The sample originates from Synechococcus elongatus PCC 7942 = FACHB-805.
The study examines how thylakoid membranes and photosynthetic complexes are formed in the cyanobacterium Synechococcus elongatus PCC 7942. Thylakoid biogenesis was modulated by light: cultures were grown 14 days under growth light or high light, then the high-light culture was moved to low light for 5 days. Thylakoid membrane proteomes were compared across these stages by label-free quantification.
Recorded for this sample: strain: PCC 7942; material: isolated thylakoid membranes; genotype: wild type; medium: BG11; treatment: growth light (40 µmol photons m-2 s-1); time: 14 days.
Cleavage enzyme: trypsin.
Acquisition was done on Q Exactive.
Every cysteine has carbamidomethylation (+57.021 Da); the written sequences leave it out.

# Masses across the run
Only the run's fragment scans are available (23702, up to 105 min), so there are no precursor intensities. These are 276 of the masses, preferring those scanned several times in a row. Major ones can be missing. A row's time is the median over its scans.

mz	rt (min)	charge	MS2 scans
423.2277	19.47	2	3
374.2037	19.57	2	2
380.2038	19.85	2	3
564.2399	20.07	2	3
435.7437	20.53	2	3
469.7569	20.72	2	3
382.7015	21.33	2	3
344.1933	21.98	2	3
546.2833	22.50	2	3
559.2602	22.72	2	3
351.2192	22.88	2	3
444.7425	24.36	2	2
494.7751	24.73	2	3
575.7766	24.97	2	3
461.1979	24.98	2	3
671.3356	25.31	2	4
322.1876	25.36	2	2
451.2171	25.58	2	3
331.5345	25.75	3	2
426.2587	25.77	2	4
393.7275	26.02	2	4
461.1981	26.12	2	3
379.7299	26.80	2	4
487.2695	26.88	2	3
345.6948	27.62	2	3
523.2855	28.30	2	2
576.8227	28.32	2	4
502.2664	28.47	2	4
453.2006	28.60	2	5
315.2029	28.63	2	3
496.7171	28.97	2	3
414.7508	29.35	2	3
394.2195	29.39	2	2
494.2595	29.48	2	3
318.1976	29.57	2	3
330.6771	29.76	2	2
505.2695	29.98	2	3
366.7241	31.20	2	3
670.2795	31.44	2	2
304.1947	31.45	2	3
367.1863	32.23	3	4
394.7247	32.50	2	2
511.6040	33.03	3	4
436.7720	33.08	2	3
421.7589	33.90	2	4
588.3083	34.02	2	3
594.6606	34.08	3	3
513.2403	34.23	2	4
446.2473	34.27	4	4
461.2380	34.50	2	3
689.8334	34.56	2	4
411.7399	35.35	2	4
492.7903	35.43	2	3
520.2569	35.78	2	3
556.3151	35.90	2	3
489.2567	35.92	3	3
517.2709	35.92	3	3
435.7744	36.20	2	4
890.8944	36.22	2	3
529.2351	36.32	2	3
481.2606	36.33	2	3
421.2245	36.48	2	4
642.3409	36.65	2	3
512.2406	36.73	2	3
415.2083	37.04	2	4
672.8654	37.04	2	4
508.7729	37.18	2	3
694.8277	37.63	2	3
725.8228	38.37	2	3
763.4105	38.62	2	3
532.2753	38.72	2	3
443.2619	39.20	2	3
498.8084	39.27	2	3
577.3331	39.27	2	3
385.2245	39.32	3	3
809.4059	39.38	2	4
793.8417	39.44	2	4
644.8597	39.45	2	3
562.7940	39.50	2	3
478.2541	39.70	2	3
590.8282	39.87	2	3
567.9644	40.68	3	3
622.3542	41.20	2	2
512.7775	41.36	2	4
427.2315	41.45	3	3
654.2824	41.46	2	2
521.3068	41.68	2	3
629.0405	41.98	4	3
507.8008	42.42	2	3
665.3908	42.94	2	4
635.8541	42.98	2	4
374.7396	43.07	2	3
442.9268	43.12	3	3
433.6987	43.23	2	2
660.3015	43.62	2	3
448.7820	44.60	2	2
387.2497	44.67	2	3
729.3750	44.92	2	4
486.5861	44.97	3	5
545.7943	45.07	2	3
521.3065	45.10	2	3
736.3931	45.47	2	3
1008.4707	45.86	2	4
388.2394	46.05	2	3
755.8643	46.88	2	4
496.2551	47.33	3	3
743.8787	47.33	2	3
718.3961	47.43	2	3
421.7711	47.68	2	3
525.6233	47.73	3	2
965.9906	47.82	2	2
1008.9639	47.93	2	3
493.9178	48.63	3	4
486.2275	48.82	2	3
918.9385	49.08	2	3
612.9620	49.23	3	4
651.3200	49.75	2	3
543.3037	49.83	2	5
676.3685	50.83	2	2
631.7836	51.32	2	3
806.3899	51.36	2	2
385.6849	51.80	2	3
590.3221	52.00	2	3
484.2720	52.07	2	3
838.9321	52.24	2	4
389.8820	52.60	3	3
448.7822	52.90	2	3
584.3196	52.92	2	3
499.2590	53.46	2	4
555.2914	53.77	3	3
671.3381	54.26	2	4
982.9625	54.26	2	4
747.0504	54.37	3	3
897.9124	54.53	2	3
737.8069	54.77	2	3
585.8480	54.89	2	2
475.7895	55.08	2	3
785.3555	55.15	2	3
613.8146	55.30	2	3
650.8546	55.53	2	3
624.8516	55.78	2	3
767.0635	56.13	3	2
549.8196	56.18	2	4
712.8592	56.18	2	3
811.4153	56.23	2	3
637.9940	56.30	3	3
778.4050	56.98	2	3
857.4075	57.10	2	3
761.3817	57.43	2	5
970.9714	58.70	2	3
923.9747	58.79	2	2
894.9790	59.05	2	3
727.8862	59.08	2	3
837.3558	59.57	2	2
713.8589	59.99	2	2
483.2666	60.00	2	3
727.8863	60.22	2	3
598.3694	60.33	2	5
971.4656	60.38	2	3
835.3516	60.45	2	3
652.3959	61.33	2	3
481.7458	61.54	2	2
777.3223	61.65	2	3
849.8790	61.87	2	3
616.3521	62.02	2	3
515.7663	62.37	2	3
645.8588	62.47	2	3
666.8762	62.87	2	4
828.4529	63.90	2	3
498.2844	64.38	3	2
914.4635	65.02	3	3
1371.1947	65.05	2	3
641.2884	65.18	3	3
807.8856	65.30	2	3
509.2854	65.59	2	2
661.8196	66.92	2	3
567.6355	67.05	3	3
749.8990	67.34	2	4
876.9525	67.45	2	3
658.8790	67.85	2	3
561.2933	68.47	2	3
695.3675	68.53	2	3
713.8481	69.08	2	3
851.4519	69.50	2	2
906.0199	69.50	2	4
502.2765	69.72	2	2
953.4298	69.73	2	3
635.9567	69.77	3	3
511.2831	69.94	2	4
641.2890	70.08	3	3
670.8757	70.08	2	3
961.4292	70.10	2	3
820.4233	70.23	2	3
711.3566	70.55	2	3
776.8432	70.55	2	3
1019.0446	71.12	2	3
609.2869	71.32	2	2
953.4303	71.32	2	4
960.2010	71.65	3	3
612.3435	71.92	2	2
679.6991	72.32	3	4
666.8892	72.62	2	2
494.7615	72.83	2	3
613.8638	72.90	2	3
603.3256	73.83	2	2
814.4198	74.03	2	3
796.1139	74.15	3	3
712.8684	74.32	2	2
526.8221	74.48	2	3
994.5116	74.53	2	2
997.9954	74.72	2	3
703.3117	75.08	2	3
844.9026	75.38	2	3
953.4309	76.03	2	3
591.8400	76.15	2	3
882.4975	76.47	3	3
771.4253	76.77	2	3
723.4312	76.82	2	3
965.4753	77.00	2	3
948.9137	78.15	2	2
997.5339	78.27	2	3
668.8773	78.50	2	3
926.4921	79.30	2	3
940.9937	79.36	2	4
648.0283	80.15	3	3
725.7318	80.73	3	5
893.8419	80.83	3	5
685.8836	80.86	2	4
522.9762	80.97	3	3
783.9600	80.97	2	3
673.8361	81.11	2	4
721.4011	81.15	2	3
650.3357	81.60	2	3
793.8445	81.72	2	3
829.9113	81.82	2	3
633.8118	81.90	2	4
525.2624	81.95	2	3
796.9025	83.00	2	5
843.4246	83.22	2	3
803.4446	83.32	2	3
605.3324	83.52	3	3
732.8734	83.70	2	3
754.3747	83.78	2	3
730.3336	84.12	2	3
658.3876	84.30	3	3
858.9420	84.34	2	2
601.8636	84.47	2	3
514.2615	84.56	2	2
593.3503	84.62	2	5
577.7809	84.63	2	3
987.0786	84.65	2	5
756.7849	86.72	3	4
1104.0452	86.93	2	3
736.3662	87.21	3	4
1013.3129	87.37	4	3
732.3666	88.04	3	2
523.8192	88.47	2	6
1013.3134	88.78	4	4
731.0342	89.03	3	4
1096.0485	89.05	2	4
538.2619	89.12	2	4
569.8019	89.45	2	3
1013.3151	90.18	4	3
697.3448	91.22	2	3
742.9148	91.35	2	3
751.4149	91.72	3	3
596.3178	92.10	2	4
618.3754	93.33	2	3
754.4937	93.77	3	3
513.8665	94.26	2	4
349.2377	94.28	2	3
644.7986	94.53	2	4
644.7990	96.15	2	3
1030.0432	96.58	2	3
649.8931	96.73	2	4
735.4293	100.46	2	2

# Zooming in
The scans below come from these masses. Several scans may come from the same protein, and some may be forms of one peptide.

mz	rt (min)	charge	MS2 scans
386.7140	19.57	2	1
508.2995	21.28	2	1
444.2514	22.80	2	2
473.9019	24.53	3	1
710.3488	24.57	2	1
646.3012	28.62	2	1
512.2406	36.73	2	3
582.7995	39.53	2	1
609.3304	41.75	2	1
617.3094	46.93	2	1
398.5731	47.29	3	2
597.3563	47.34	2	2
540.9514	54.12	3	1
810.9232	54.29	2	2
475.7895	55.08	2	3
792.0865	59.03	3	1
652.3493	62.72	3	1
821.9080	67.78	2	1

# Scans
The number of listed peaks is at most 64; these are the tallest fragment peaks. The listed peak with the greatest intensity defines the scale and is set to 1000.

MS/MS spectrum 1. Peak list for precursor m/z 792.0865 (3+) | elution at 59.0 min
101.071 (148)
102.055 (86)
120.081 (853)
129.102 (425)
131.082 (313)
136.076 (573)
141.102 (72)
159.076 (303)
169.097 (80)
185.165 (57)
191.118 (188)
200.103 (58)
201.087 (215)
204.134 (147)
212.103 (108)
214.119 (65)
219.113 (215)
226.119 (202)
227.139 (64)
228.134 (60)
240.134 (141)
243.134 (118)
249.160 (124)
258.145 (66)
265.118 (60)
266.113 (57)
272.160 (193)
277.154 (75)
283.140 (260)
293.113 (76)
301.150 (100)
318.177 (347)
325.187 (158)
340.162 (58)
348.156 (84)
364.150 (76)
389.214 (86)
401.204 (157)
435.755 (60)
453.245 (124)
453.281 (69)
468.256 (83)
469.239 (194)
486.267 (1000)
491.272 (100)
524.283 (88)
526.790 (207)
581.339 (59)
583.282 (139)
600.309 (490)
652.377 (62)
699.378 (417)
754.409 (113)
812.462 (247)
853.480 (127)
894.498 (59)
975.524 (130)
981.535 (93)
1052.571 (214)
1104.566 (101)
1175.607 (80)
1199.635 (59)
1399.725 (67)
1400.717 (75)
Labelled peaks: {"204.13": "y2", "318.18": "y3", "389.21": "y4", "486.27": "y5", "600.31": "y6", "699.38": "y7", "812.46": "y8", "975.52": "y9", "1104.57": "y10", "1175.61": "y11", "159.08": "b2", "272.16": "b3", "401.20": "b4", "754.41": "b7", "853.48": "b8", "981.54": "b9", "491.27": "b9^2", "1052.57": "b10", "526.79": "b10^2", "1199.64": "b11", "1399.73": "b13", "129.10": "y1-H2O", "301.15": "y3-NH3", "469.24": "y5-NH3", "583.28": "y6-NH3", "131.08": "a2", "141.10": "PA-CO internal", "169.10": "PA internal", "191.12": "AF-CO internal", "200.10": "QA internal", "201.09": "AE internal", "212.10": "NP internal", "214.12": "VN internal", "219.11": "AF internal", "226.12": "PQ internal", "228.13": "QV internal", "240.13": "EK-H2O internal", "243.13": "LE internal", "249.16": "YL-CO internal", "258.15": "EK internal", "265.12": "EY-CO internal", "277.15": "YL internal", "283.14": "NPA internal", "293.11": "EY internal", "325.19": "PQV internal", "340.16": "PANG internal", "348.16": "FAE internal", "364.15": "AEY internal", "453.25": "PQVQ internal", "453.28": "KPQV internal", "524.28": "PQVQA internal", "101.07": "imm Q", "102.06": "imm E", "120.08": "imm F", "136.08": "imm Y", "1400.72": "b13 isotope"}
Putative IDs:
1) SALEKPQVQAFAEYLVNPANGK | very strong, 99%

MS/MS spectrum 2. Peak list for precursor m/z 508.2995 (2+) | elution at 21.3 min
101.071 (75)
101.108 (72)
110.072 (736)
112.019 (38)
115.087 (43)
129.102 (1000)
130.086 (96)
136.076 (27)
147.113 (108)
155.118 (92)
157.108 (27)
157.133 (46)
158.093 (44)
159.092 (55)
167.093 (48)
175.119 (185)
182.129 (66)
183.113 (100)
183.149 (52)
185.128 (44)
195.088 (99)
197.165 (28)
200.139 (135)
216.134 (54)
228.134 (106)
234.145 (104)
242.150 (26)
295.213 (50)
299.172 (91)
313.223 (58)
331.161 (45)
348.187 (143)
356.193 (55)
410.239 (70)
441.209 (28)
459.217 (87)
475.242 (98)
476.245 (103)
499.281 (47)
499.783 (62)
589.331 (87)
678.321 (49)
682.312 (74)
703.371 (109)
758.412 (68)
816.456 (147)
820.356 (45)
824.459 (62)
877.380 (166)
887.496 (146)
Labelled peaks: {"147.11": "y1", "234.15": "y2", "348.19": "y3", "476.25": "y4", "589.33": "y5", "703.37": "y6", "816.46": "y7", "887.50": "y8", "200.14": "b2", "313.22": "b3", "129.10": "y1-H2O", "130.09": "y1-NH3", "216.13": "y2-H2O", "331.16": "y3-NH3", "459.22": "y4-NH3", "182.13": "b2-H2O", "183.11": "b2-NH3", "295.21": "b3-H2O", "410.24": "b4-NH3", "101.11": "a1", "499.78": "prec-NH3^2", "299.17": "ALN internal", "356.19": "NIQ internal", "101.07": "imm Q"}
Putative IDs:
1) KALNIQNSK | very strong, 99%

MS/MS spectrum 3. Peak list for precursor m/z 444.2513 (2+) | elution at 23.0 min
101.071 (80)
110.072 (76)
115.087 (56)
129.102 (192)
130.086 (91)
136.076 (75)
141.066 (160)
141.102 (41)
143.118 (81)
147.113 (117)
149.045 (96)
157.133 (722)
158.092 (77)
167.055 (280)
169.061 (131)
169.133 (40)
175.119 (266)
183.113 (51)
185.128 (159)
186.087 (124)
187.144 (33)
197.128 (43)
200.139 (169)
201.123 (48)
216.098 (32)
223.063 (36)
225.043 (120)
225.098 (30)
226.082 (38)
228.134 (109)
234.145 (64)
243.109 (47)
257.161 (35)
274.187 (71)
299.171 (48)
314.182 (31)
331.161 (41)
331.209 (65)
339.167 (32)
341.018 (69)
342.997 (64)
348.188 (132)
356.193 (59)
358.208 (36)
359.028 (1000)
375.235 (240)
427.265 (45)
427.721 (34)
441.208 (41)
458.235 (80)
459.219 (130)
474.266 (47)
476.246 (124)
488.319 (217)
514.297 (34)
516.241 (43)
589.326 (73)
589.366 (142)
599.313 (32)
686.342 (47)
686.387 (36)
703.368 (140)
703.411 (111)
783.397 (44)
Compared with scan 2, this peptide measures about 128.10 Da lighter. The peaks in common include scan 2's y1, y2, y3, y4, y5 and y6. Shifted by that mass: that scan's b3 to 185.13 (b2 here).
Labelled peaks: {"147.11": "y1", "234.15": "y2", "348.19": "y3", "476.25": "y4", "589.33": "y5", "703.37": "y6", "185.13": "b2", "299.17": "b3", "129.10": "y1-H2O", "130.09": "y1-NH3", "331.16": "y3-NH3", "458.24": "y4-H2O", "459.22": "y4-NH3", "686.34": "y6-NH3", "157.13": "a2", "356.19": "NIQ internal", "101.07": "imm Q"}
Putative IDs:
1) ALNIQNSK | very strong, 99%

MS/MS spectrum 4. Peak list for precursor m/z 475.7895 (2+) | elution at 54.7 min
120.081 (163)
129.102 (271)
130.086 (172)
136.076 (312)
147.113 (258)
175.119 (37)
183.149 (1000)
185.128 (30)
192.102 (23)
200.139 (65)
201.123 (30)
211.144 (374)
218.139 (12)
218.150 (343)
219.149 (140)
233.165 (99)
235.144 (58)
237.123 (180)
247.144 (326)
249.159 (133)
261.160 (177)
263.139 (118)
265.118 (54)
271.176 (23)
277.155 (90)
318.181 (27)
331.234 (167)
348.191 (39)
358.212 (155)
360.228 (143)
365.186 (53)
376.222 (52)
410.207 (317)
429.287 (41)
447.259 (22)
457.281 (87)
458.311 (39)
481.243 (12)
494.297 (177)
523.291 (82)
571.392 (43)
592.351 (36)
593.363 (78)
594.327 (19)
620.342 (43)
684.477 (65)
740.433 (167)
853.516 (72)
Labelled peaks: {"147.11": "y1", "218.15": "y2", "331.23": "y3", "494.30": "y4", "593.36": "y5", "740.43": "y6", "853.52": "y7", "211.14": "b2", "358.21": "b3", "457.28": "b4", "620.34": "b5", "129.10": "y1-H2O", "130.09": "y1-NH3", "200.14": "y2-H2O", "201.12": "y2-NH3", "183.15": "a2", "429.29": "a4", "592.35": "a5", "185.13": "IA internal", "219.15": "FV-CO internal", "233.17": "LF-CO internal", "235.14": "VY-CO internal", "247.14": "FV internal", "249.16": "YI-CO internal", "261.16": "LF internal", "263.14": "VY internal", "277.16": "YI internal", "348.19": "YIA internal", "360.23": "LFV internal", "376.22": "VYI internal", "410.21": "FVY internal", "447.26": "VYIA internal", "523.29": "LFVY internal", "120.08": "imm F", "136.08": "imm Y"}
Putative IDs:
1) PLFVYIAK | very strong, 99%

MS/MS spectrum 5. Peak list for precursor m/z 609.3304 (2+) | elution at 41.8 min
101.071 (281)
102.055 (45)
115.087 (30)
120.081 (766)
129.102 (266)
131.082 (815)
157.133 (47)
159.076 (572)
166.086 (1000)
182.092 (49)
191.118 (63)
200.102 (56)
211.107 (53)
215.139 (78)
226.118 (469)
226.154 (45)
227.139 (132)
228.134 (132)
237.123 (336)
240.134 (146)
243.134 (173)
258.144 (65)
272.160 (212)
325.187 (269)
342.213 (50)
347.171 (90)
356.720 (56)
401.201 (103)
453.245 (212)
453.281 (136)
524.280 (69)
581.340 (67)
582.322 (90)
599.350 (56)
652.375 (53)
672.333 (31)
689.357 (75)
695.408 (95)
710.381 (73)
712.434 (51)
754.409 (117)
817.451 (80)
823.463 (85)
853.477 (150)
Against scan 1, the neutral mass is about 1156.59 Da lighter. Recurring here: that scan's b2, b3, b4, b7 and b8.
Labelled peaks: {"166.09": "y1", "237.12": "y2", "689.36": "y6", "817.45": "y7", "159.08": "b2", "272.16": "b3", "401.20": "b4", "754.41": "b7", "853.48": "b8", "347.17": "y3-H2O", "672.33": "y6-NH3", "131.08": "a2", "200.10": "QA internal", "215.14": "LE-CO internal", "226.12": "PQ internal", "226.15": "KP internal", "228.13": "QV internal", "240.13": "EK-H2O internal", "243.13": "LE internal", "258.14": "EK internal", "325.19": "PQV internal", "453.25": "PQVQ internal", "453.28": "KPQV internal", "524.28": "PQVQA internal", "101.07": "imm Q", "102.06": "imm E", "120.08": "imm F"}
Putative IDs:
1) SALEKPQVQAF | very strong, 99%

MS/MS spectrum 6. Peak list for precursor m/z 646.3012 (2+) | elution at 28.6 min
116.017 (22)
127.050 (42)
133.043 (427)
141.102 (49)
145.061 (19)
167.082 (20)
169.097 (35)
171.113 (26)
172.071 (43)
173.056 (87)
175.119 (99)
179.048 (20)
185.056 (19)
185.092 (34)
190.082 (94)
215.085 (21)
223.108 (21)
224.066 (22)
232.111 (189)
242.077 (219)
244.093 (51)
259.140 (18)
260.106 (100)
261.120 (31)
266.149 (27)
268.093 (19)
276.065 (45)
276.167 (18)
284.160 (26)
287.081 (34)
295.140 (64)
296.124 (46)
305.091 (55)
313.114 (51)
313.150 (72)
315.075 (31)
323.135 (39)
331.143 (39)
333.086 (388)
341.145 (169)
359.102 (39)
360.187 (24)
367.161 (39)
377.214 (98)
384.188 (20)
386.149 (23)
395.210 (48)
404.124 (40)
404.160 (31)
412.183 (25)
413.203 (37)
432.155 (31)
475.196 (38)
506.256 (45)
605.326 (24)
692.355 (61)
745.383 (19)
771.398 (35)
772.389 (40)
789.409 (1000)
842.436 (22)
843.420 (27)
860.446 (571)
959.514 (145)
Labelled peaks: {"175.12": "y1", "276.17": "y2", "377.21": "y3", "506.26": "y4", "605.33": "y5", "692.36": "y6", "789.41": "y7", "395.21": "y7^2", "860.45": "y8", "959.51": "y9", "173.06": "b2", "333.09": "b3", "432.16": "b4", "259.14": "y2-NH3", "360.19": "y3-NH3", "771.40": "y7-H2O", "772.39": "y7-NH3", "842.44": "y8-H2O", "843.42": "y8-NH3", "315.08": "b3-H2O", "145.06": "a2", "305.09": "a3", "404.16": "a4", "141.10": "AP-CO internal", "167.08": "PS-H2O internal", "169.10": "AP internal", "171.11": "VA internal", "185.09": "PS internal", "232.11": "CV-CO internal", "260.11": "CV internal", "266.15": "PSV-H2O internal", "276.07": "DC internal", "284.16": "PSV internal", "331.14": "CVA internal", "413.20": "PSVE internal", "133.04": "imm C(cam)"}
Putative IDs:
1) GDCVAPSVETTR | very strong, 99%

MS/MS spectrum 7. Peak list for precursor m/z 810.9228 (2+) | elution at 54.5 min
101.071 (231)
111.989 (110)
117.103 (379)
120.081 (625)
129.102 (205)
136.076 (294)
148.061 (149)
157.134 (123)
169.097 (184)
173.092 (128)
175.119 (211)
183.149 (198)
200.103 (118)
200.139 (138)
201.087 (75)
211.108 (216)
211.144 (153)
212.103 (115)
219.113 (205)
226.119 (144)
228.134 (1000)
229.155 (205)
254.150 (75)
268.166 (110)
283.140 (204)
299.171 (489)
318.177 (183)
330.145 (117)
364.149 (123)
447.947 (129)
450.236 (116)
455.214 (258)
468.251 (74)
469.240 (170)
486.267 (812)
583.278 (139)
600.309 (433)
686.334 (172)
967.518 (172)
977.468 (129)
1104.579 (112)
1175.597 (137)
Relative to scan 1, the neutral mass is about 753.41 Da lighter. Shared peaks include scan 1's y3, y5, y6 and y11. Shifted by that mass: scan 1's b9 to 228.13 (b2 here), b10 to 299.17 (b3 here).
Labelled peaks: {"318.18": "y3", "486.27": "y5", "600.31": "y6", "1175.60": "y11", "228.13": "b2", "299.17": "b3", "129.10": "y1-H2O", "469.24": "y5-NH3", "583.28": "y6-NH3", "211.11": "b2-NH3", "200.14": "a2", "169.10": "PA internal", "173.09": "AE-CO internal", "200.10": "QA internal", "201.09": "AE internal", "212.10": "NP internal", "219.11": "AF internal", "283.14": "NPA internal", "364.15": "AEY internal", "101.07": "imm Q", "120.08": "imm F", "136.08": "imm Y"}
Putative IDs:
1) VQAFAEYLVNPANGK | very strong, 99%

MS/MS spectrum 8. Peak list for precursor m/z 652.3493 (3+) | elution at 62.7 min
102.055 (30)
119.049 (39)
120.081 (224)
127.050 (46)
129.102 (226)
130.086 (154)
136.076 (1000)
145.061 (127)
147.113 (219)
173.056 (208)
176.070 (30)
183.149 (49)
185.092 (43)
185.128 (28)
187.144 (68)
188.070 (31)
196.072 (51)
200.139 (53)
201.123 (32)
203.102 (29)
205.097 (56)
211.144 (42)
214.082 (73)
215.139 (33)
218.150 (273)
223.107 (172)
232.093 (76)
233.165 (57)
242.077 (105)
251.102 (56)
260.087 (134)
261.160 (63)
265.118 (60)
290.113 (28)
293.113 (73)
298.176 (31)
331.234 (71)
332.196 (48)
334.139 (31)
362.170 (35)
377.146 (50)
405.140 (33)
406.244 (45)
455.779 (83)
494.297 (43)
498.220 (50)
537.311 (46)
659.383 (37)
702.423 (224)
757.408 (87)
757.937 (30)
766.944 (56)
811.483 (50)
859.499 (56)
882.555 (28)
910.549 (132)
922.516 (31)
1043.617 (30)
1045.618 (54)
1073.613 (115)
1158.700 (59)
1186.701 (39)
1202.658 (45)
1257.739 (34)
Relative to scan 4, the neutral mass is about 1004.46 Da heavier. The peaks in common include scan 4's y1, y2, y3 and y4.
Labelled peaks: {"147.11": "y1", "218.15": "y2", "331.23": "y3", "494.30": "y4", "702.42": "y12^2", "766.94": "y13^2", "173.06": "b2", "260.09": "b3", "129.10": "y1-H2O", "130.09": "y1-NH3", "200.14": "y2-H2O", "201.12": "y2-NH3", "757.94": "y13-H2O^2", "242.08": "b3-H2O", "405.14": "b4-H2O", "145.06": "a2", "232.09": "a3", "183.15": "PL-CO internal", "185.13": "IA internal", "211.14": "PL internal", "223.11": "SY-CO internal", "233.17": "LF-CO internal", "251.10": "SY internal", "261.16": "LF internal", "265.12": "YE-CO internal", "293.11": "YE internal", "298.18": "PLS internal", "102.06": "imm E", "120.08": "imm F", "136.08": "imm Y"}
Putative IDs:
1) DGSYEPLSRPLFVYIAK | very strong, 99%

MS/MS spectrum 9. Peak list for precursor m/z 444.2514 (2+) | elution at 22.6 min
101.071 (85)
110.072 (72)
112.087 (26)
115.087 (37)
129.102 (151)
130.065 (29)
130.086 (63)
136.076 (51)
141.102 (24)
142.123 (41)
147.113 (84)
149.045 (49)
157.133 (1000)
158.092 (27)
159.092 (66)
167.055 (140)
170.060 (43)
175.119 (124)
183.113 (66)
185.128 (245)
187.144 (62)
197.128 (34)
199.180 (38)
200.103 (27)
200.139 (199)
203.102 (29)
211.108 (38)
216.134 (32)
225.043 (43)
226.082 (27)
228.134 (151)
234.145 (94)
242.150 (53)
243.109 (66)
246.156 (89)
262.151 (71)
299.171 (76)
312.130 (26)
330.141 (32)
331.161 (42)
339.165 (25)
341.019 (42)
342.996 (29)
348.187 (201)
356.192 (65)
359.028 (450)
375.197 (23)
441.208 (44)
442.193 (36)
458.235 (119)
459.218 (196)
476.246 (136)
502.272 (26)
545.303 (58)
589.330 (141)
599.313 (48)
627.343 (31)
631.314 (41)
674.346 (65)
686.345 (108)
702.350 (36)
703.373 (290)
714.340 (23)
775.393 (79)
The same precursor as scan 3 and at about the same time. Shared peaks include scan 3's b2, b3, y1, y2, y3, y4, y5 and y6.
Labelled peaks: {"147.11": "y1", "234.15": "y2", "348.19": "y3", "476.25": "y4", "589.33": "y5", "703.37": "y6", "185.13": "b2", "299.17": "b3", "129.10": "y1-H2O", "130.09": "y1-NH3", "216.13": "y2-H2O", "331.16": "y3-NH3", "458.24": "y4-H2O", "459.22": "y4-NH3", "686.35": "y6-NH3", "157.13": "a2", "200.14": "LN-CO internal", "228.13": "LN internal", "242.15": "IQ internal", "243.11": "QN internal", "312.13": "QNS-H2O internal", "330.14": "QNS internal", "356.19": "NIQ internal", "101.07": "imm Q"}
Putative IDs:
1) ALNIQNSK | very strong, 99%

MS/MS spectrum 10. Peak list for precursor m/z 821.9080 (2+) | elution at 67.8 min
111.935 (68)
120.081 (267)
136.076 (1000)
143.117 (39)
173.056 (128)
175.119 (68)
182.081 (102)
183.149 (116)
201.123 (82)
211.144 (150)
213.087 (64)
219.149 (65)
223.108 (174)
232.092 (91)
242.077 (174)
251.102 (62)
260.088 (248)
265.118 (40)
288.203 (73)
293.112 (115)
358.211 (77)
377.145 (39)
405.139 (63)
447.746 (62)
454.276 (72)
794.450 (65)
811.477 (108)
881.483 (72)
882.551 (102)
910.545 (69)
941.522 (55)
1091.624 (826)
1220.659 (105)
Labelled peaks: {"182.08": "y1", "794.45": "y6", "881.48": "y7", "1091.62": "y9", "1220.66": "y10", "173.06": "b2", "260.09": "b3", "242.08": "b3-H2O", "405.14": "b4-H2O", "232.09": "a3", "183.15": "PL-CO internal", "201.12": "LS internal", "211.14": "PL internal", "223.11": "SY-CO internal", "251.10": "SY internal", "265.12": "YE-CO internal", "293.11": "YE internal", "358.21": "PLF internal", "454.28": "PLSR internal", "120.08": "imm F", "136.08": "imm Y"}
Putative IDs:
1) DGSYEPLSRPLFVY | very strong, 99%

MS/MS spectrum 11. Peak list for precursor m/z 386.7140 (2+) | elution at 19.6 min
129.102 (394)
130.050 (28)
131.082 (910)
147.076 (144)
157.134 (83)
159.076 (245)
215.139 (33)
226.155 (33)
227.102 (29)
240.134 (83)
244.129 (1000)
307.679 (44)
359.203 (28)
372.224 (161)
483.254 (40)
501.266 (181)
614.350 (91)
Compared with scan 5, the neutral mass is about 445.23 Da lighter. The peaks in common include scan 5's b2. Moved by the same mass: scan 5's y6 to 244.13 (y2 here), y7 to 372.22 (y3 here).
Labelled peaks: {"147.08": "y1", "244.13": "y2", "372.22": "y3", "501.27": "y4", "614.35": "y5", "307.68": "y5^2", "159.08": "b2", "130.05": "y1-NH3", "227.10": "y2-NH3", "483.25": "y4-H2O", "131.08": "a2", "226.16": "KP internal"}
Putative IDs:
1) SALEKPQ | very strong, 99%

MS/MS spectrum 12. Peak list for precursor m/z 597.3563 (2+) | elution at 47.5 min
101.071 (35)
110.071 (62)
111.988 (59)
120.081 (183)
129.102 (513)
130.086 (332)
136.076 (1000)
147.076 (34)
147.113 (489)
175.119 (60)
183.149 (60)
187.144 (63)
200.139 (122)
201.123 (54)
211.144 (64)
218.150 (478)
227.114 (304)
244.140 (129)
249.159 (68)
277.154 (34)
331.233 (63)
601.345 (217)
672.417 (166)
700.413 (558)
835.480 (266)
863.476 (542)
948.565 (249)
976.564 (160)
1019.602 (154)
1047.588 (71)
Relative to scan 4, the neutral mass is about 243.13 Da heavier. Recurring here: that scan's y1, y2 and y3. Shifted by that mass: scan 4's b3 to 601.35 (b5 here), b4 to 700.41 (b6 here), b5 to 863.48 (b7 here).
Labelled peaks: {"147.11": "y1", "218.15": "y2", "331.23": "y3", "244.14": "b2", "601.35": "b5", "700.41": "b6", "863.48": "b7", "976.56": "b8", "1047.59": "b9", "129.10": "y1-H2O", "130.09": "y1-NH3", "200.14": "y2-H2O", "201.12": "y2-NH3", "227.11": "b2-NH3", "672.42": "a6", "835.48": "a7", "948.57": "a8", "1019.60": "a9", "183.15": "PL-CO internal", "211.14": "PL internal", "249.16": "YI-CO internal", "277.15": "YI internal", "120.08": "imm F", "136.08": "imm Y"}
Putative IDs:
1) SRPLFVYIAK | very strong, 99%

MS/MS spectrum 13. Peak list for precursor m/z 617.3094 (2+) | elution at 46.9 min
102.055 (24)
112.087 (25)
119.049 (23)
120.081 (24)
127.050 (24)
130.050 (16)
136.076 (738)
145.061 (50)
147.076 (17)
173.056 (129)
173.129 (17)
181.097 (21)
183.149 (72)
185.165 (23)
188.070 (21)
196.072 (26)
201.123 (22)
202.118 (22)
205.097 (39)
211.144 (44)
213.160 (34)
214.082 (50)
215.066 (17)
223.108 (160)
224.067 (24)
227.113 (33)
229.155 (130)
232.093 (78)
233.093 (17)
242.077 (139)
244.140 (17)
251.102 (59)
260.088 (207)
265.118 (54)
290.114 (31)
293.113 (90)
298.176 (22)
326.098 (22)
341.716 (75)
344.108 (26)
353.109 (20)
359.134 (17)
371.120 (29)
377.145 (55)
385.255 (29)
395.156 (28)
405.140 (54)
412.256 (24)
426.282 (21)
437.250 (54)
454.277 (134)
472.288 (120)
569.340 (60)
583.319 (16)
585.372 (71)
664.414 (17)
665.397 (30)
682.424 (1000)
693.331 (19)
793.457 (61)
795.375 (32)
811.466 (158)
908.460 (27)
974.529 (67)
Against scan 10, the neutral mass is about 409.20 Da lighter. Shared peaks include that scan's b2 and b3. Shifted by that mass: that scan's y6 to 385.26 (y3 here), y7 to 472.29 (y4 here), y9 to 682.42 (y6 here), y10 to 811.47 (y7 here).
Labelled peaks: {"229.16": "y2", "385.26": "y3", "472.29": "y4", "585.37": "y5", "682.42": "y6", "341.72": "y6^2", "811.47": "y7", "974.53": "y8", "173.06": "b2", "260.09": "b3", "211.14": "y2-H2O", "454.28": "y4-H2O", "664.41": "y6-H2O", "665.40": "y6-NH3", "793.46": "y7-H2O", "242.08": "b3-H2O", "405.14": "b4-H2O", "145.06": "a2", "232.09": "a3", "173.13": "LS-CO internal", "201.12": "LS internal", "223.11": "SY-CO internal", "233.09": "SY-H2O internal", "244.14": "SR internal", "251.10": "SY internal", "265.12": "YE-CO internal", "293.11": "YE internal", "298.18": "PLS internal", "102.06": "imm E", "112.09": "imm R-NH3", "136.08": "imm Y"}
Putative IDs:
1) DGSYEPLSRPL | very strong, 99%

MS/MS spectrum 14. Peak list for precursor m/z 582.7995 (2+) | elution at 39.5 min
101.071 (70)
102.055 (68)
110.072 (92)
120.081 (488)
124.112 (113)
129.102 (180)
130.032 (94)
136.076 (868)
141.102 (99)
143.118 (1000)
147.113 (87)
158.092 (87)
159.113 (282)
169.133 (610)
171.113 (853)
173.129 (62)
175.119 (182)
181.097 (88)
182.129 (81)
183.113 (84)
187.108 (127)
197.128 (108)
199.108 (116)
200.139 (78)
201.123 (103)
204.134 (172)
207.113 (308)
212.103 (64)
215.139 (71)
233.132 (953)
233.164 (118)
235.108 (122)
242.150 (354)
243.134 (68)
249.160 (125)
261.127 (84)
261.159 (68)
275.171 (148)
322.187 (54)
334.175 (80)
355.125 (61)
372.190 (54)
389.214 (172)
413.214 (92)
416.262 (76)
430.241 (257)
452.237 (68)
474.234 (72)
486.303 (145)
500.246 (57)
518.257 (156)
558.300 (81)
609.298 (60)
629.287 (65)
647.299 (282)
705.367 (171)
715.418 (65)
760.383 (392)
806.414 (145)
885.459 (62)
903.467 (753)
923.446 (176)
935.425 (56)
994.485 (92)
Labelled peaks: {"147.11": "y1", "204.13": "y2", "275.17": "y3", "389.21": "y4", "518.26": "y5", "647.30": "y6", "760.38": "y7", "923.45": "y8", "994.49": "y9", "171.11": "b2", "242.15": "b3", "129.10": "y1-H2O", "187.11": "y2-NH3", "372.19": "y4-NH3", "500.25": "y5-H2O", "629.29": "y6-H2O", "143.12": "a2", "207.11": "AY-CO internal", "215.14": "LE-CO internal", "235.11": "AY internal", "243.13": "LE internal", "102.06": "imm E", "136.08": "imm Y"}
Putative IDs:
1) GLAYLEENAGK | very strong, 99%

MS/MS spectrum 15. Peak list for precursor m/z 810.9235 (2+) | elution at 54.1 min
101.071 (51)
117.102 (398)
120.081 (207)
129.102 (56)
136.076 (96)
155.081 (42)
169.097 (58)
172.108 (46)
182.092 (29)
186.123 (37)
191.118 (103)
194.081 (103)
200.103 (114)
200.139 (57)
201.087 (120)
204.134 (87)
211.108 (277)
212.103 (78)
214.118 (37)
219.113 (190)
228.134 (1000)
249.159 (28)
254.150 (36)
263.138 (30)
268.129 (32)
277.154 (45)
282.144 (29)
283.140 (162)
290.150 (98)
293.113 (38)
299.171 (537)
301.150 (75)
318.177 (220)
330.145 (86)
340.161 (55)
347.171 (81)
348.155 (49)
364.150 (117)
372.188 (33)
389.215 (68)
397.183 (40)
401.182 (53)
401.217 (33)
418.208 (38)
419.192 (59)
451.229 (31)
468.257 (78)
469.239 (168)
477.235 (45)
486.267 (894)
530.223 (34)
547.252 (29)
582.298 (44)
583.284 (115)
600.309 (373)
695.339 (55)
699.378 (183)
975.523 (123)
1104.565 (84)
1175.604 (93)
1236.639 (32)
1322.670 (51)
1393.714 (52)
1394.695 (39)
Same precursor as scan 7 and at about the same time. Recurring here: that scan's b2, b3, y3, y5, y6 and y11.
Labelled peaks: {"204.13": "y2", "318.18": "y3", "389.22": "y4", "486.27": "y5", "600.31": "y6", "699.38": "y7", "975.52": "y9", "1104.57": "y10", "1175.60": "y11", "1322.67": "y12", "1393.71": "y13", "228.13": "b2", "299.17": "b3", "129.10": "y1-H2O", "186.12": "y2-H2O", "301.15": "y3-NH3", "372.19": "y4-NH3", "469.24": "y5-NH3", "583.28": "y6-NH3", "211.11": "b2-NH3", "282.14": "b3-NH3", "200.14": "a2", "169.10": "PA internal", "172.11": "QA-CO internal", "191.12": "AF-CO internal", "200.10": "QA internal", "201.09": "AE internal", "212.10": "NP internal", "214.12": "VN internal", "219.11": "AF internal", "249.16": "YL-CO internal", "277.15": "YL internal", "283.14": "NPA internal", "290.15": "AFA internal", "293.11": "EY internal", "330.15": "FAE-H2O internal", "340.16": "PANG internal", "347.17": "QAF internal", "348.16": "FAE internal", "364.15": "AEY internal", "397.18": "NPAN internal", "418.21": "QAFA internal", "419.19": "AFAE internal", "477.24": "AEYL internal", "101.07": "imm Q", "120.08": "imm F", "136.08": "imm Y"}
Putative IDs:
1) VQAFAEYLVNPANGK | very strong, 99%

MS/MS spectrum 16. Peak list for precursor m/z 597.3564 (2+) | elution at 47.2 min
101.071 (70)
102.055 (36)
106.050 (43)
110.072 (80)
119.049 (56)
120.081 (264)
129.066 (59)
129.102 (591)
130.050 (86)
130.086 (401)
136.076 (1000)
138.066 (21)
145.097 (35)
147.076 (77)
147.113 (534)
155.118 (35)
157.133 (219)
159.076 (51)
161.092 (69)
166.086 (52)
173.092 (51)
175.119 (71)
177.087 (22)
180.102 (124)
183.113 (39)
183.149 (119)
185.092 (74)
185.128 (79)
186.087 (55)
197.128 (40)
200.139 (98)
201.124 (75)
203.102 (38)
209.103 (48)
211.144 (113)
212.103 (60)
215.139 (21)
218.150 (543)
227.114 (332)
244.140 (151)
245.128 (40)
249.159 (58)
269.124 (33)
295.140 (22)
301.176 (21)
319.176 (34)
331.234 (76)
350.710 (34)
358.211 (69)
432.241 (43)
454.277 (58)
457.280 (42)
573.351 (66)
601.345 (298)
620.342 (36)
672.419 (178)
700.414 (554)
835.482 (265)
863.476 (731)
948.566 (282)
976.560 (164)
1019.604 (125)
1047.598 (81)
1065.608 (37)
Same precursor as scan 12 and at about the same time. Recurring here: that scan's b5, b6, b7, b8, b9, y1, y2 and y3.
Labelled peaks: {"147.11": "y1", "218.15": "y2", "331.23": "y3", "244.14": "b2", "454.28": "b4", "601.35": "b5", "301.18": "b5^2", "700.41": "b6", "350.71": "b6^2", "863.48": "b7", "432.24": "b7^2", "976.56": "b8", "1047.60": "b9", "129.10": "y1-H2O", "130.09": "y1-NH3", "200.14": "y2-H2O", "201.12": "y2-NH3", "227.11": "b2-NH3", "573.35": "a5", "672.42": "a6", "835.48": "a7", "948.57": "a8", "1019.60": "a9", "157.13": "IA-CO internal", "183.15": "PL-CO internal", "185.13": "IA internal", "211.14": "PL internal", "358.21": "PLF internal", "457.28": "PLFV internal", "620.34": "PLFVY internal", "120.08": "imm F", "136.08": "imm Y"}
Putative IDs:
1) SRPLFVYIAK | very strong, 99%

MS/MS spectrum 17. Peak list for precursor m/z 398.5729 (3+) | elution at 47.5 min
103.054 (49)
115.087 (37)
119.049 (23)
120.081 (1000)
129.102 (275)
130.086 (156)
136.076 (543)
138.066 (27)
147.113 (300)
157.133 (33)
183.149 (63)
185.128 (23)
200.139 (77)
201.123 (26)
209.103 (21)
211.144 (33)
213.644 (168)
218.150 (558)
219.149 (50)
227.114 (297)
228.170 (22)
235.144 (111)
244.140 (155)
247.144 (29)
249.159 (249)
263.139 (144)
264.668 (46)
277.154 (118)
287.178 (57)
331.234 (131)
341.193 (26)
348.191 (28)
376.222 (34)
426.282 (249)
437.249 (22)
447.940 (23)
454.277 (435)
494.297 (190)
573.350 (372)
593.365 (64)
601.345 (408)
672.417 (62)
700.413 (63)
Same neutral mass as scan 12, at another charge and at about the same time. Shared peaks include that scan's b2, b5, b6, y1, y2 and y3.
Labelled peaks: {"147.11": "y1", "218.15": "y2", "331.23": "y3", "494.30": "y4", "593.37": "y5", "244.14": "b2", "341.19": "b3", "454.28": "b4", "601.35": "b5", "700.41": "b6", "129.10": "y1-H2O", "130.09": "y1-NH3", "200.14": "y2-H2O", "201.12": "y2-NH3", "227.11": "b2-NH3", "437.25": "b4-NH3", "426.28": "a4", "573.35": "a5", "672.42": "a6", "157.13": "IA-CO internal", "183.15": "PL-CO internal", "185.13": "IA internal", "211.14": "PL internal", "219.15": "FV-CO internal", "235.14": "VY-CO internal", "247.14": "FV internal", "249.16": "YI-CO internal", "263.14": "VY internal", "277.15": "YI internal", "348.19": "YIA internal", "376.22": "VYI internal", "120.08": "imm F", "136.08": "imm Y"}
Putative IDs:
1) SRPLFVYIAK | very strong, 99%

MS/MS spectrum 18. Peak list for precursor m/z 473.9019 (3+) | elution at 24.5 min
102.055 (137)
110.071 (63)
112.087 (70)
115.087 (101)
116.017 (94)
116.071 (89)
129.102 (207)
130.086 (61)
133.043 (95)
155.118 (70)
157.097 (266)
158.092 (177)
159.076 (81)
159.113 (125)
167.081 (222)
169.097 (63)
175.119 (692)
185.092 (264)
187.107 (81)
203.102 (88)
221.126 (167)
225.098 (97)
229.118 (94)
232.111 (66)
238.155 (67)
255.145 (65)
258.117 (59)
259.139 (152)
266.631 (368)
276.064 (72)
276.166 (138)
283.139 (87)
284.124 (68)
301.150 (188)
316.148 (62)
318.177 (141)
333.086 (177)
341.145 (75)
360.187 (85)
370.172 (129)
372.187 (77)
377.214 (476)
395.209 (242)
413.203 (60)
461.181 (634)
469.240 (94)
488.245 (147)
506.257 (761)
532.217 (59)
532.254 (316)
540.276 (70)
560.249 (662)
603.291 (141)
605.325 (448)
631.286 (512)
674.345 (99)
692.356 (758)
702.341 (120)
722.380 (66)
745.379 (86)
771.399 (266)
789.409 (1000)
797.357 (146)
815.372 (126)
Relative to scan 6, this peptide measures about 128.10 Da heavier. Recurring here: that scan's y1, y2, y3, y4, y5, y6, y7 and y7^2. Shifted by that mass: scan 6's b2 to 301.15 (b3 here), b3 to 461.18 (b4 here), b4 to 560.25 (b5 here).
Labelled peaks: {"175.12": "y1", "276.17": "y2", "377.21": "y3", "506.26": "y4", "605.33": "y5", "692.36": "y6", "789.41": "y7", "395.21": "y7^2", "301.15": "b3", "461.18": "b4", "560.25": "b5", "631.29": "b6", "316.15": "b6^2", "815.37": "b8", "158.09": "y1-NH3", "259.14": "y2-NH3", "360.19": "y3-NH3", "488.25": "y4-H2O", "674.35": "y6-H2O", "771.40": "y7-H2O", "169.10": "b2-NH3", "283.14": "b3-H2O", "284.12": "b3-NH3", "797.36": "b8-H2O", "532.25": "a5", "603.29": "a6", "157.10": "PS-CO internal", "159.11": "SV-CO internal", "167.08": "PS-H2O internal", "185.09": "PS internal", "187.11": "SV internal", "203.10": "TT internal", "229.12": "VE internal", "276.06": "DC internal", "333.09": "GDC internal", "413.20": "PSVE internal", "102.06": "imm E", "112.09": "imm R-NH3", "133.04": "imm C(cam)"}
Putative IDs:
1) KGDCVAPSVETTR | very strong, 99%

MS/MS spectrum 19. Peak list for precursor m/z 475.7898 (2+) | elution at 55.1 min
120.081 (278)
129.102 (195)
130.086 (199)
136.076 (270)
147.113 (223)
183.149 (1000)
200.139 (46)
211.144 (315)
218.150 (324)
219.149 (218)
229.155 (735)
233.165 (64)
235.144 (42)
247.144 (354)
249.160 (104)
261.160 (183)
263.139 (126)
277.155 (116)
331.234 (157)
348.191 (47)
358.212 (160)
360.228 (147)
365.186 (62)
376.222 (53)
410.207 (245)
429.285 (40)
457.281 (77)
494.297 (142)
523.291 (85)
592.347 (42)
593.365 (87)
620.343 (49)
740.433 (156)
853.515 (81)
Same precursor as scan 4 and at about the same time. Recurring here: scan 4's b5, y1, y2, y3, y4, y5, y6 and y7.
Labelled peaks: {"147.11": "y1", "218.15": "y2", "331.23": "y3", "494.30": "y4", "593.37": "y5", "740.43": "y6", "853.52": "y7", "211.14": "b2", "358.21": "b3", "457.28": "b4", "620.34": "b5", "129.10": "y1-H2O", "130.09": "y1-NH3", "200.14": "y2-H2O", "183.15": "a2", "429.29": "a4", "592.35": "a5", "219.15": "FV-CO internal", "233.17": "LF-CO internal", "235.14": "VY-CO internal", "247.14": "FV internal", "249.16": "YI-CO internal", "261.16": "LF internal", "263.14": "VY internal", "277.16": "YI internal", "348.19": "YIA internal", "360.23": "LFV internal", "376.22": "VYI internal", "410.21": "FVY internal", "523.29": "LFVY internal", "120.08": "imm F", "136.08": "imm Y"}
Putative IDs:
1) PLFVYIAK | very strong, 99%

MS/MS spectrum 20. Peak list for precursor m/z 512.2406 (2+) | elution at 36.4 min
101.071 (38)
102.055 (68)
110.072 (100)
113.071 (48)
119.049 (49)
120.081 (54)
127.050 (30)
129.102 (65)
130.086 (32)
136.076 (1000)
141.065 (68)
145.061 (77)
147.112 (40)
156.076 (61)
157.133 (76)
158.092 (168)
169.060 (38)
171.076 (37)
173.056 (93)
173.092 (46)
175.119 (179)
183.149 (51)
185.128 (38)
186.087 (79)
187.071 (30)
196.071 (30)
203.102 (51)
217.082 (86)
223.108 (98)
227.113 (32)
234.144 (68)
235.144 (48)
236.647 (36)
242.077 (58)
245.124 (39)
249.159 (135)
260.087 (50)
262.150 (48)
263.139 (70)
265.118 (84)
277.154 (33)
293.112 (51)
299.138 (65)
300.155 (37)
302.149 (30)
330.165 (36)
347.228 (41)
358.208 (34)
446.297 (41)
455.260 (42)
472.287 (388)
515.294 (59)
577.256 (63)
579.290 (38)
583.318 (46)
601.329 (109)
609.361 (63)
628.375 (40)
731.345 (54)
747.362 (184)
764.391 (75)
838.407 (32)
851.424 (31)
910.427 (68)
Compared with scan 13, this peptide measures about 210.14 Da lighter. Shared peaks include scan 13's b2 and b3. Shifted by that mass, divided by the ion's charge: scan 13's y3 to 175.12 (y1 here), y4 to 262.15 (y2 here), y6 to 472.29 (y4 here), y6^2 to 236.65 (y4^2 here), y7 to 601.33 (y5 here).
Labelled peaks: {"175.12": "y1", "262.15": "y2", "472.29": "y4", "236.65": "y4^2", "601.33": "y5", "764.39": "y6", "851.42": "y7", "173.06": "b2", "260.09": "b3", "158.09": "y1-NH3", "245.12": "y2-NH3", "358.21": "y3-NH3", "455.26": "y4-NH3", "583.32": "y5-H2O", "747.36": "y6-NH3", "242.08": "b3-H2O", "145.06": "a2", "265.12": "YE-CO internal", "293.11": "YE internal", "102.06": "imm E", "136.08": "imm Y"}
Putative IDs:
1) DGSYEPLSR | very strong, 99%

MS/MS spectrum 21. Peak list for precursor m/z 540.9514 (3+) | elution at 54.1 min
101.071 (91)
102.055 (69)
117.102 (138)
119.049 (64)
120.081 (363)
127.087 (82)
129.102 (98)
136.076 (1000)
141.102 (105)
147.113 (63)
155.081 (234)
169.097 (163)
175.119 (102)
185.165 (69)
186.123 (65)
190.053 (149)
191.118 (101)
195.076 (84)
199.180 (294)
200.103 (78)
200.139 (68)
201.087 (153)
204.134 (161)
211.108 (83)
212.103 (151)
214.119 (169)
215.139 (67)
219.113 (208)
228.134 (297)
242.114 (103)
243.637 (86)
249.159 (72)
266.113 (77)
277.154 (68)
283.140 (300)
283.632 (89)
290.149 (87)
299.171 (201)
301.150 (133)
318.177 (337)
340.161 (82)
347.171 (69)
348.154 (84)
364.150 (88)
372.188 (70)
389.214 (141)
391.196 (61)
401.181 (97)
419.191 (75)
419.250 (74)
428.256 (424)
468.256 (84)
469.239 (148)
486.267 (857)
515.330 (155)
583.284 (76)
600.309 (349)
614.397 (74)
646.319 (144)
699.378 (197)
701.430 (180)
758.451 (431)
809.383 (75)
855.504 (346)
The same neutral mass as scan 15, in a different charge state and at about the same time. Shared peaks include scan 15's b2, b3, y2, y3, y4, y5, y6 and y7.
Labelled peaks: {"147.11": "y1", "204.13": "y2", "318.18": "y3", "389.21": "y4", "486.27": "y5", "243.64": "y5^2", "600.31": "y6", "699.38": "y7", "228.13": "b2", "299.17": "b3", "646.32": "b6", "809.38": "b7", "129.10": "y1-H2O", "186.12": "y2-H2O", "301.15": "y3-NH3", "372.19": "y4-NH3", "469.24": "y5-NH3", "583.28": "y6-NH3", "211.11": "b2-NH3", "200.14": "a2", "141.10": "PA-CO internal", "169.10": "PA internal", "191.12": "AF-CO internal", "200.10": "QA internal", "201.09": "AE internal", "212.10": "NP internal", "214.12": "VN internal", "219.11": "AF internal", "249.16": "YL-CO internal", "277.15": "YL internal", "283.14": "NPA internal", "290.15": "AFA internal", "340.16": "PANG internal", "347.17": "QAF internal", "348.15": "FAE internal", "364.15": "AEY internal", "419.19": "AFAE internal", "101.07": "imm Q", "102.06": "imm E", "120.08": "imm F", "136.08": "imm Y"}
Putative IDs:
1) VQAFAEYLVNPANGK | very strong, 99%

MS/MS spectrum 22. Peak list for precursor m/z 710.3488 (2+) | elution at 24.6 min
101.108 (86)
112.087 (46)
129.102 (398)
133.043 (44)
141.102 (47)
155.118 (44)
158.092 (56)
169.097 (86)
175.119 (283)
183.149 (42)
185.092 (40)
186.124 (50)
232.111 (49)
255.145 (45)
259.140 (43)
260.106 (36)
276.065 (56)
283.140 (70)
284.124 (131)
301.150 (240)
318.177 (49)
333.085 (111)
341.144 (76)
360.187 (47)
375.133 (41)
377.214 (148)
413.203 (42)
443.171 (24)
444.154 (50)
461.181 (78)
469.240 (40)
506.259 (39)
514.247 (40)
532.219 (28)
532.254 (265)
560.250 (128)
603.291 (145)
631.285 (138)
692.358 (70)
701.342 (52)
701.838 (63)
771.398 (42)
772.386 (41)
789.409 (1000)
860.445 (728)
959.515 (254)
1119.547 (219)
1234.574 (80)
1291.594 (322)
Same neutral mass as scan 18, at another charge and at about the same time. Shared peaks include that scan's b4, b5, b6, y1, y3, y4, y6 and y7.
Labelled peaks: {"175.12": "y1", "377.21": "y3", "506.26": "y4", "692.36": "y6", "789.41": "y7", "860.45": "y8", "959.52": "y9", "1119.55": "y10", "1234.57": "y11", "1291.59": "y12", "186.12": "b2", "301.15": "b3", "461.18": "b4", "560.25": "b5", "631.29": "b6", "158.09": "y1-NH3", "259.14": "y2-NH3", "360.19": "y3-NH3", "771.40": "y7-H2O", "772.39": "y7-NH3", "169.10": "b2-NH3", "283.14": "b3-H2O", "284.12": "b3-NH3", "443.17": "b4-H2O", "444.15": "b4-NH3", "101.11": "a1", "532.25": "a5", "603.29": "a6", "701.34": "prec-H2O^2", "701.84": "prec-NH3^2", "185.09": "PS internal", "232.11": "CV-CO internal", "260.11": "CV internal", "276.07": "DC internal", "333.09": "GDC internal", "375.13": "DCV internal", "413.20": "PSVE internal", "514.25": "PSVET internal", "112.09": "imm R-NH3", "133.04": "imm C(cam)"}
Putative IDs:
1) KGDCVAPSVETTR | very strong, 99%

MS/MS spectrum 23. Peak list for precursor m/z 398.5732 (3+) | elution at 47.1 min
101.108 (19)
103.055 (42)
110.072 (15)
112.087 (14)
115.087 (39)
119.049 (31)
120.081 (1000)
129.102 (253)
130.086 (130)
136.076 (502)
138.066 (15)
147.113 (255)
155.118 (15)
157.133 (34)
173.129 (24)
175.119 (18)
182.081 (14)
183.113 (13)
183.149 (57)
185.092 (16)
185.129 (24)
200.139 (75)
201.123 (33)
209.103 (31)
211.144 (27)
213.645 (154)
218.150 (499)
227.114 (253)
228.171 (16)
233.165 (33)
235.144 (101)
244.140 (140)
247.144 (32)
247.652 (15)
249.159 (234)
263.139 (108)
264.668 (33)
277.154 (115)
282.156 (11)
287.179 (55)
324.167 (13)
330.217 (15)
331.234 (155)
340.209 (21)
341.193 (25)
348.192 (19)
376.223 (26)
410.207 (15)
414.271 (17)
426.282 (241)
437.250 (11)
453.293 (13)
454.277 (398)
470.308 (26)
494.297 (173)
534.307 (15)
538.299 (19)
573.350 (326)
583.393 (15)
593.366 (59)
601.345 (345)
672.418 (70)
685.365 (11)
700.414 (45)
Same neutral mass as scan 12, in a different charge state and at about the same time. The peaks in common include scan 12's b2, b5, b6, y1, y2 and y3.
Labelled peaks: {"147.11": "y1", "218.15": "y2", "331.23": "y3", "494.30": "y4", "247.65": "y4^2", "593.37": "y5", "244.14": "b2", "341.19": "b3", "454.28": "b4", "601.35": "b5", "700.41": "b6", "129.10": "y1-H2O", "130.09": "y1-NH3", "200.14": "y2-H2O", "201.12": "y2-NH3", "227.11": "b2-NH3", "324.17": "b3-NH3", "437.25": "b4-NH3", "426.28": "a4", "573.35": "a5", "672.42": "a6", "157.13": "IA-CO internal", "183.15": "PL-CO internal", "185.13": "IA internal", "211.14": "PL internal", "235.14": "VY-CO internal", "247.14": "FV internal", "249.16": "YI-CO internal", "263.14": "VY internal", "277.15": "YI internal", "348.19": "YIA internal", "376.22": "VYI internal", "410.21": "FVY internal", "101.11": "imm K", "112.09": "imm R-NH3", "120.08": "imm F", "136.08": "imm Y"}
Putative IDs:
1) SRPLFVYIAK | very strong, 99%

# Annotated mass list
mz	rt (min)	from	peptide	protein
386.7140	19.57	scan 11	SALEKPQ	Phosphate-binding protein (Q31KE5)
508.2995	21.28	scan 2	KALNIQNSK	Phosphate-binding protein (Q31KE5)
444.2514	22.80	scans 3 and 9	ALNIQNSK	Phosphate-binding protein (Q31KE5)
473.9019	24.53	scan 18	KGDCVAPSVETTR	Phosphate-binding protein (Q31KE5)
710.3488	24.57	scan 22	KGDCVAPSVETTR	Phosphate-binding protein (Q31KE5)
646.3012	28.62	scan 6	GDCVAPSVETTR	Phosphate-binding protein (Q31KE5)
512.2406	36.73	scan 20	DGSYEPLSR	Phosphate-binding protein (Q31KE5)
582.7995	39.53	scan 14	GLAYLEENAGK	Phosphate-binding protein (Q31KE5)
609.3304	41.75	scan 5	SALEKPQVQAF	Phosphate-binding protein (Q31KE5)
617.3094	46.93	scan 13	DGSYEPLSRPL	Phosphate-binding protein (Q31KE5)
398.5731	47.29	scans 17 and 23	SRPLFVYIAK	Phosphate-binding protein (Q31KE5)
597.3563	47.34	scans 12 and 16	SRPLFVYIAK	Phosphate-binding protein (Q31KE5)
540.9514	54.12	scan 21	VQAFAEYLVNPANGK	Phosphate-binding protein (Q31KE5)
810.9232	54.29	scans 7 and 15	VQAFAEYLVNPANGK	Phosphate-binding protein (Q31KE5)
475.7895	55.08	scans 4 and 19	PLFVYIAK	Phosphate-binding protein (Q31KE5)
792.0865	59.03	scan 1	SALEKPQVQAFAEYLVNPANGK	Phosphate-binding protein (Q31KE5)
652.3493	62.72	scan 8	DGSYEPLSRPLFVYIAK	Phosphate-binding protein (Q31KE5)
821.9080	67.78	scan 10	DGSYEPLSRPLFVY	Phosphate-binding protein (Q31KE5)

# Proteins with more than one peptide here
- Scans 1, 2, 3, 4, 5, 6, 7, 8, 9, 10, 11, 12, 13, 14, 15, 16, 17, 18, 19, 20, 21, 22 and 23: 15 peptides of Phosphate-binding protein (Synpcc7942_2444, Q31KE5). These scans cover residues 221-231 and 233-292 of its 337 residues.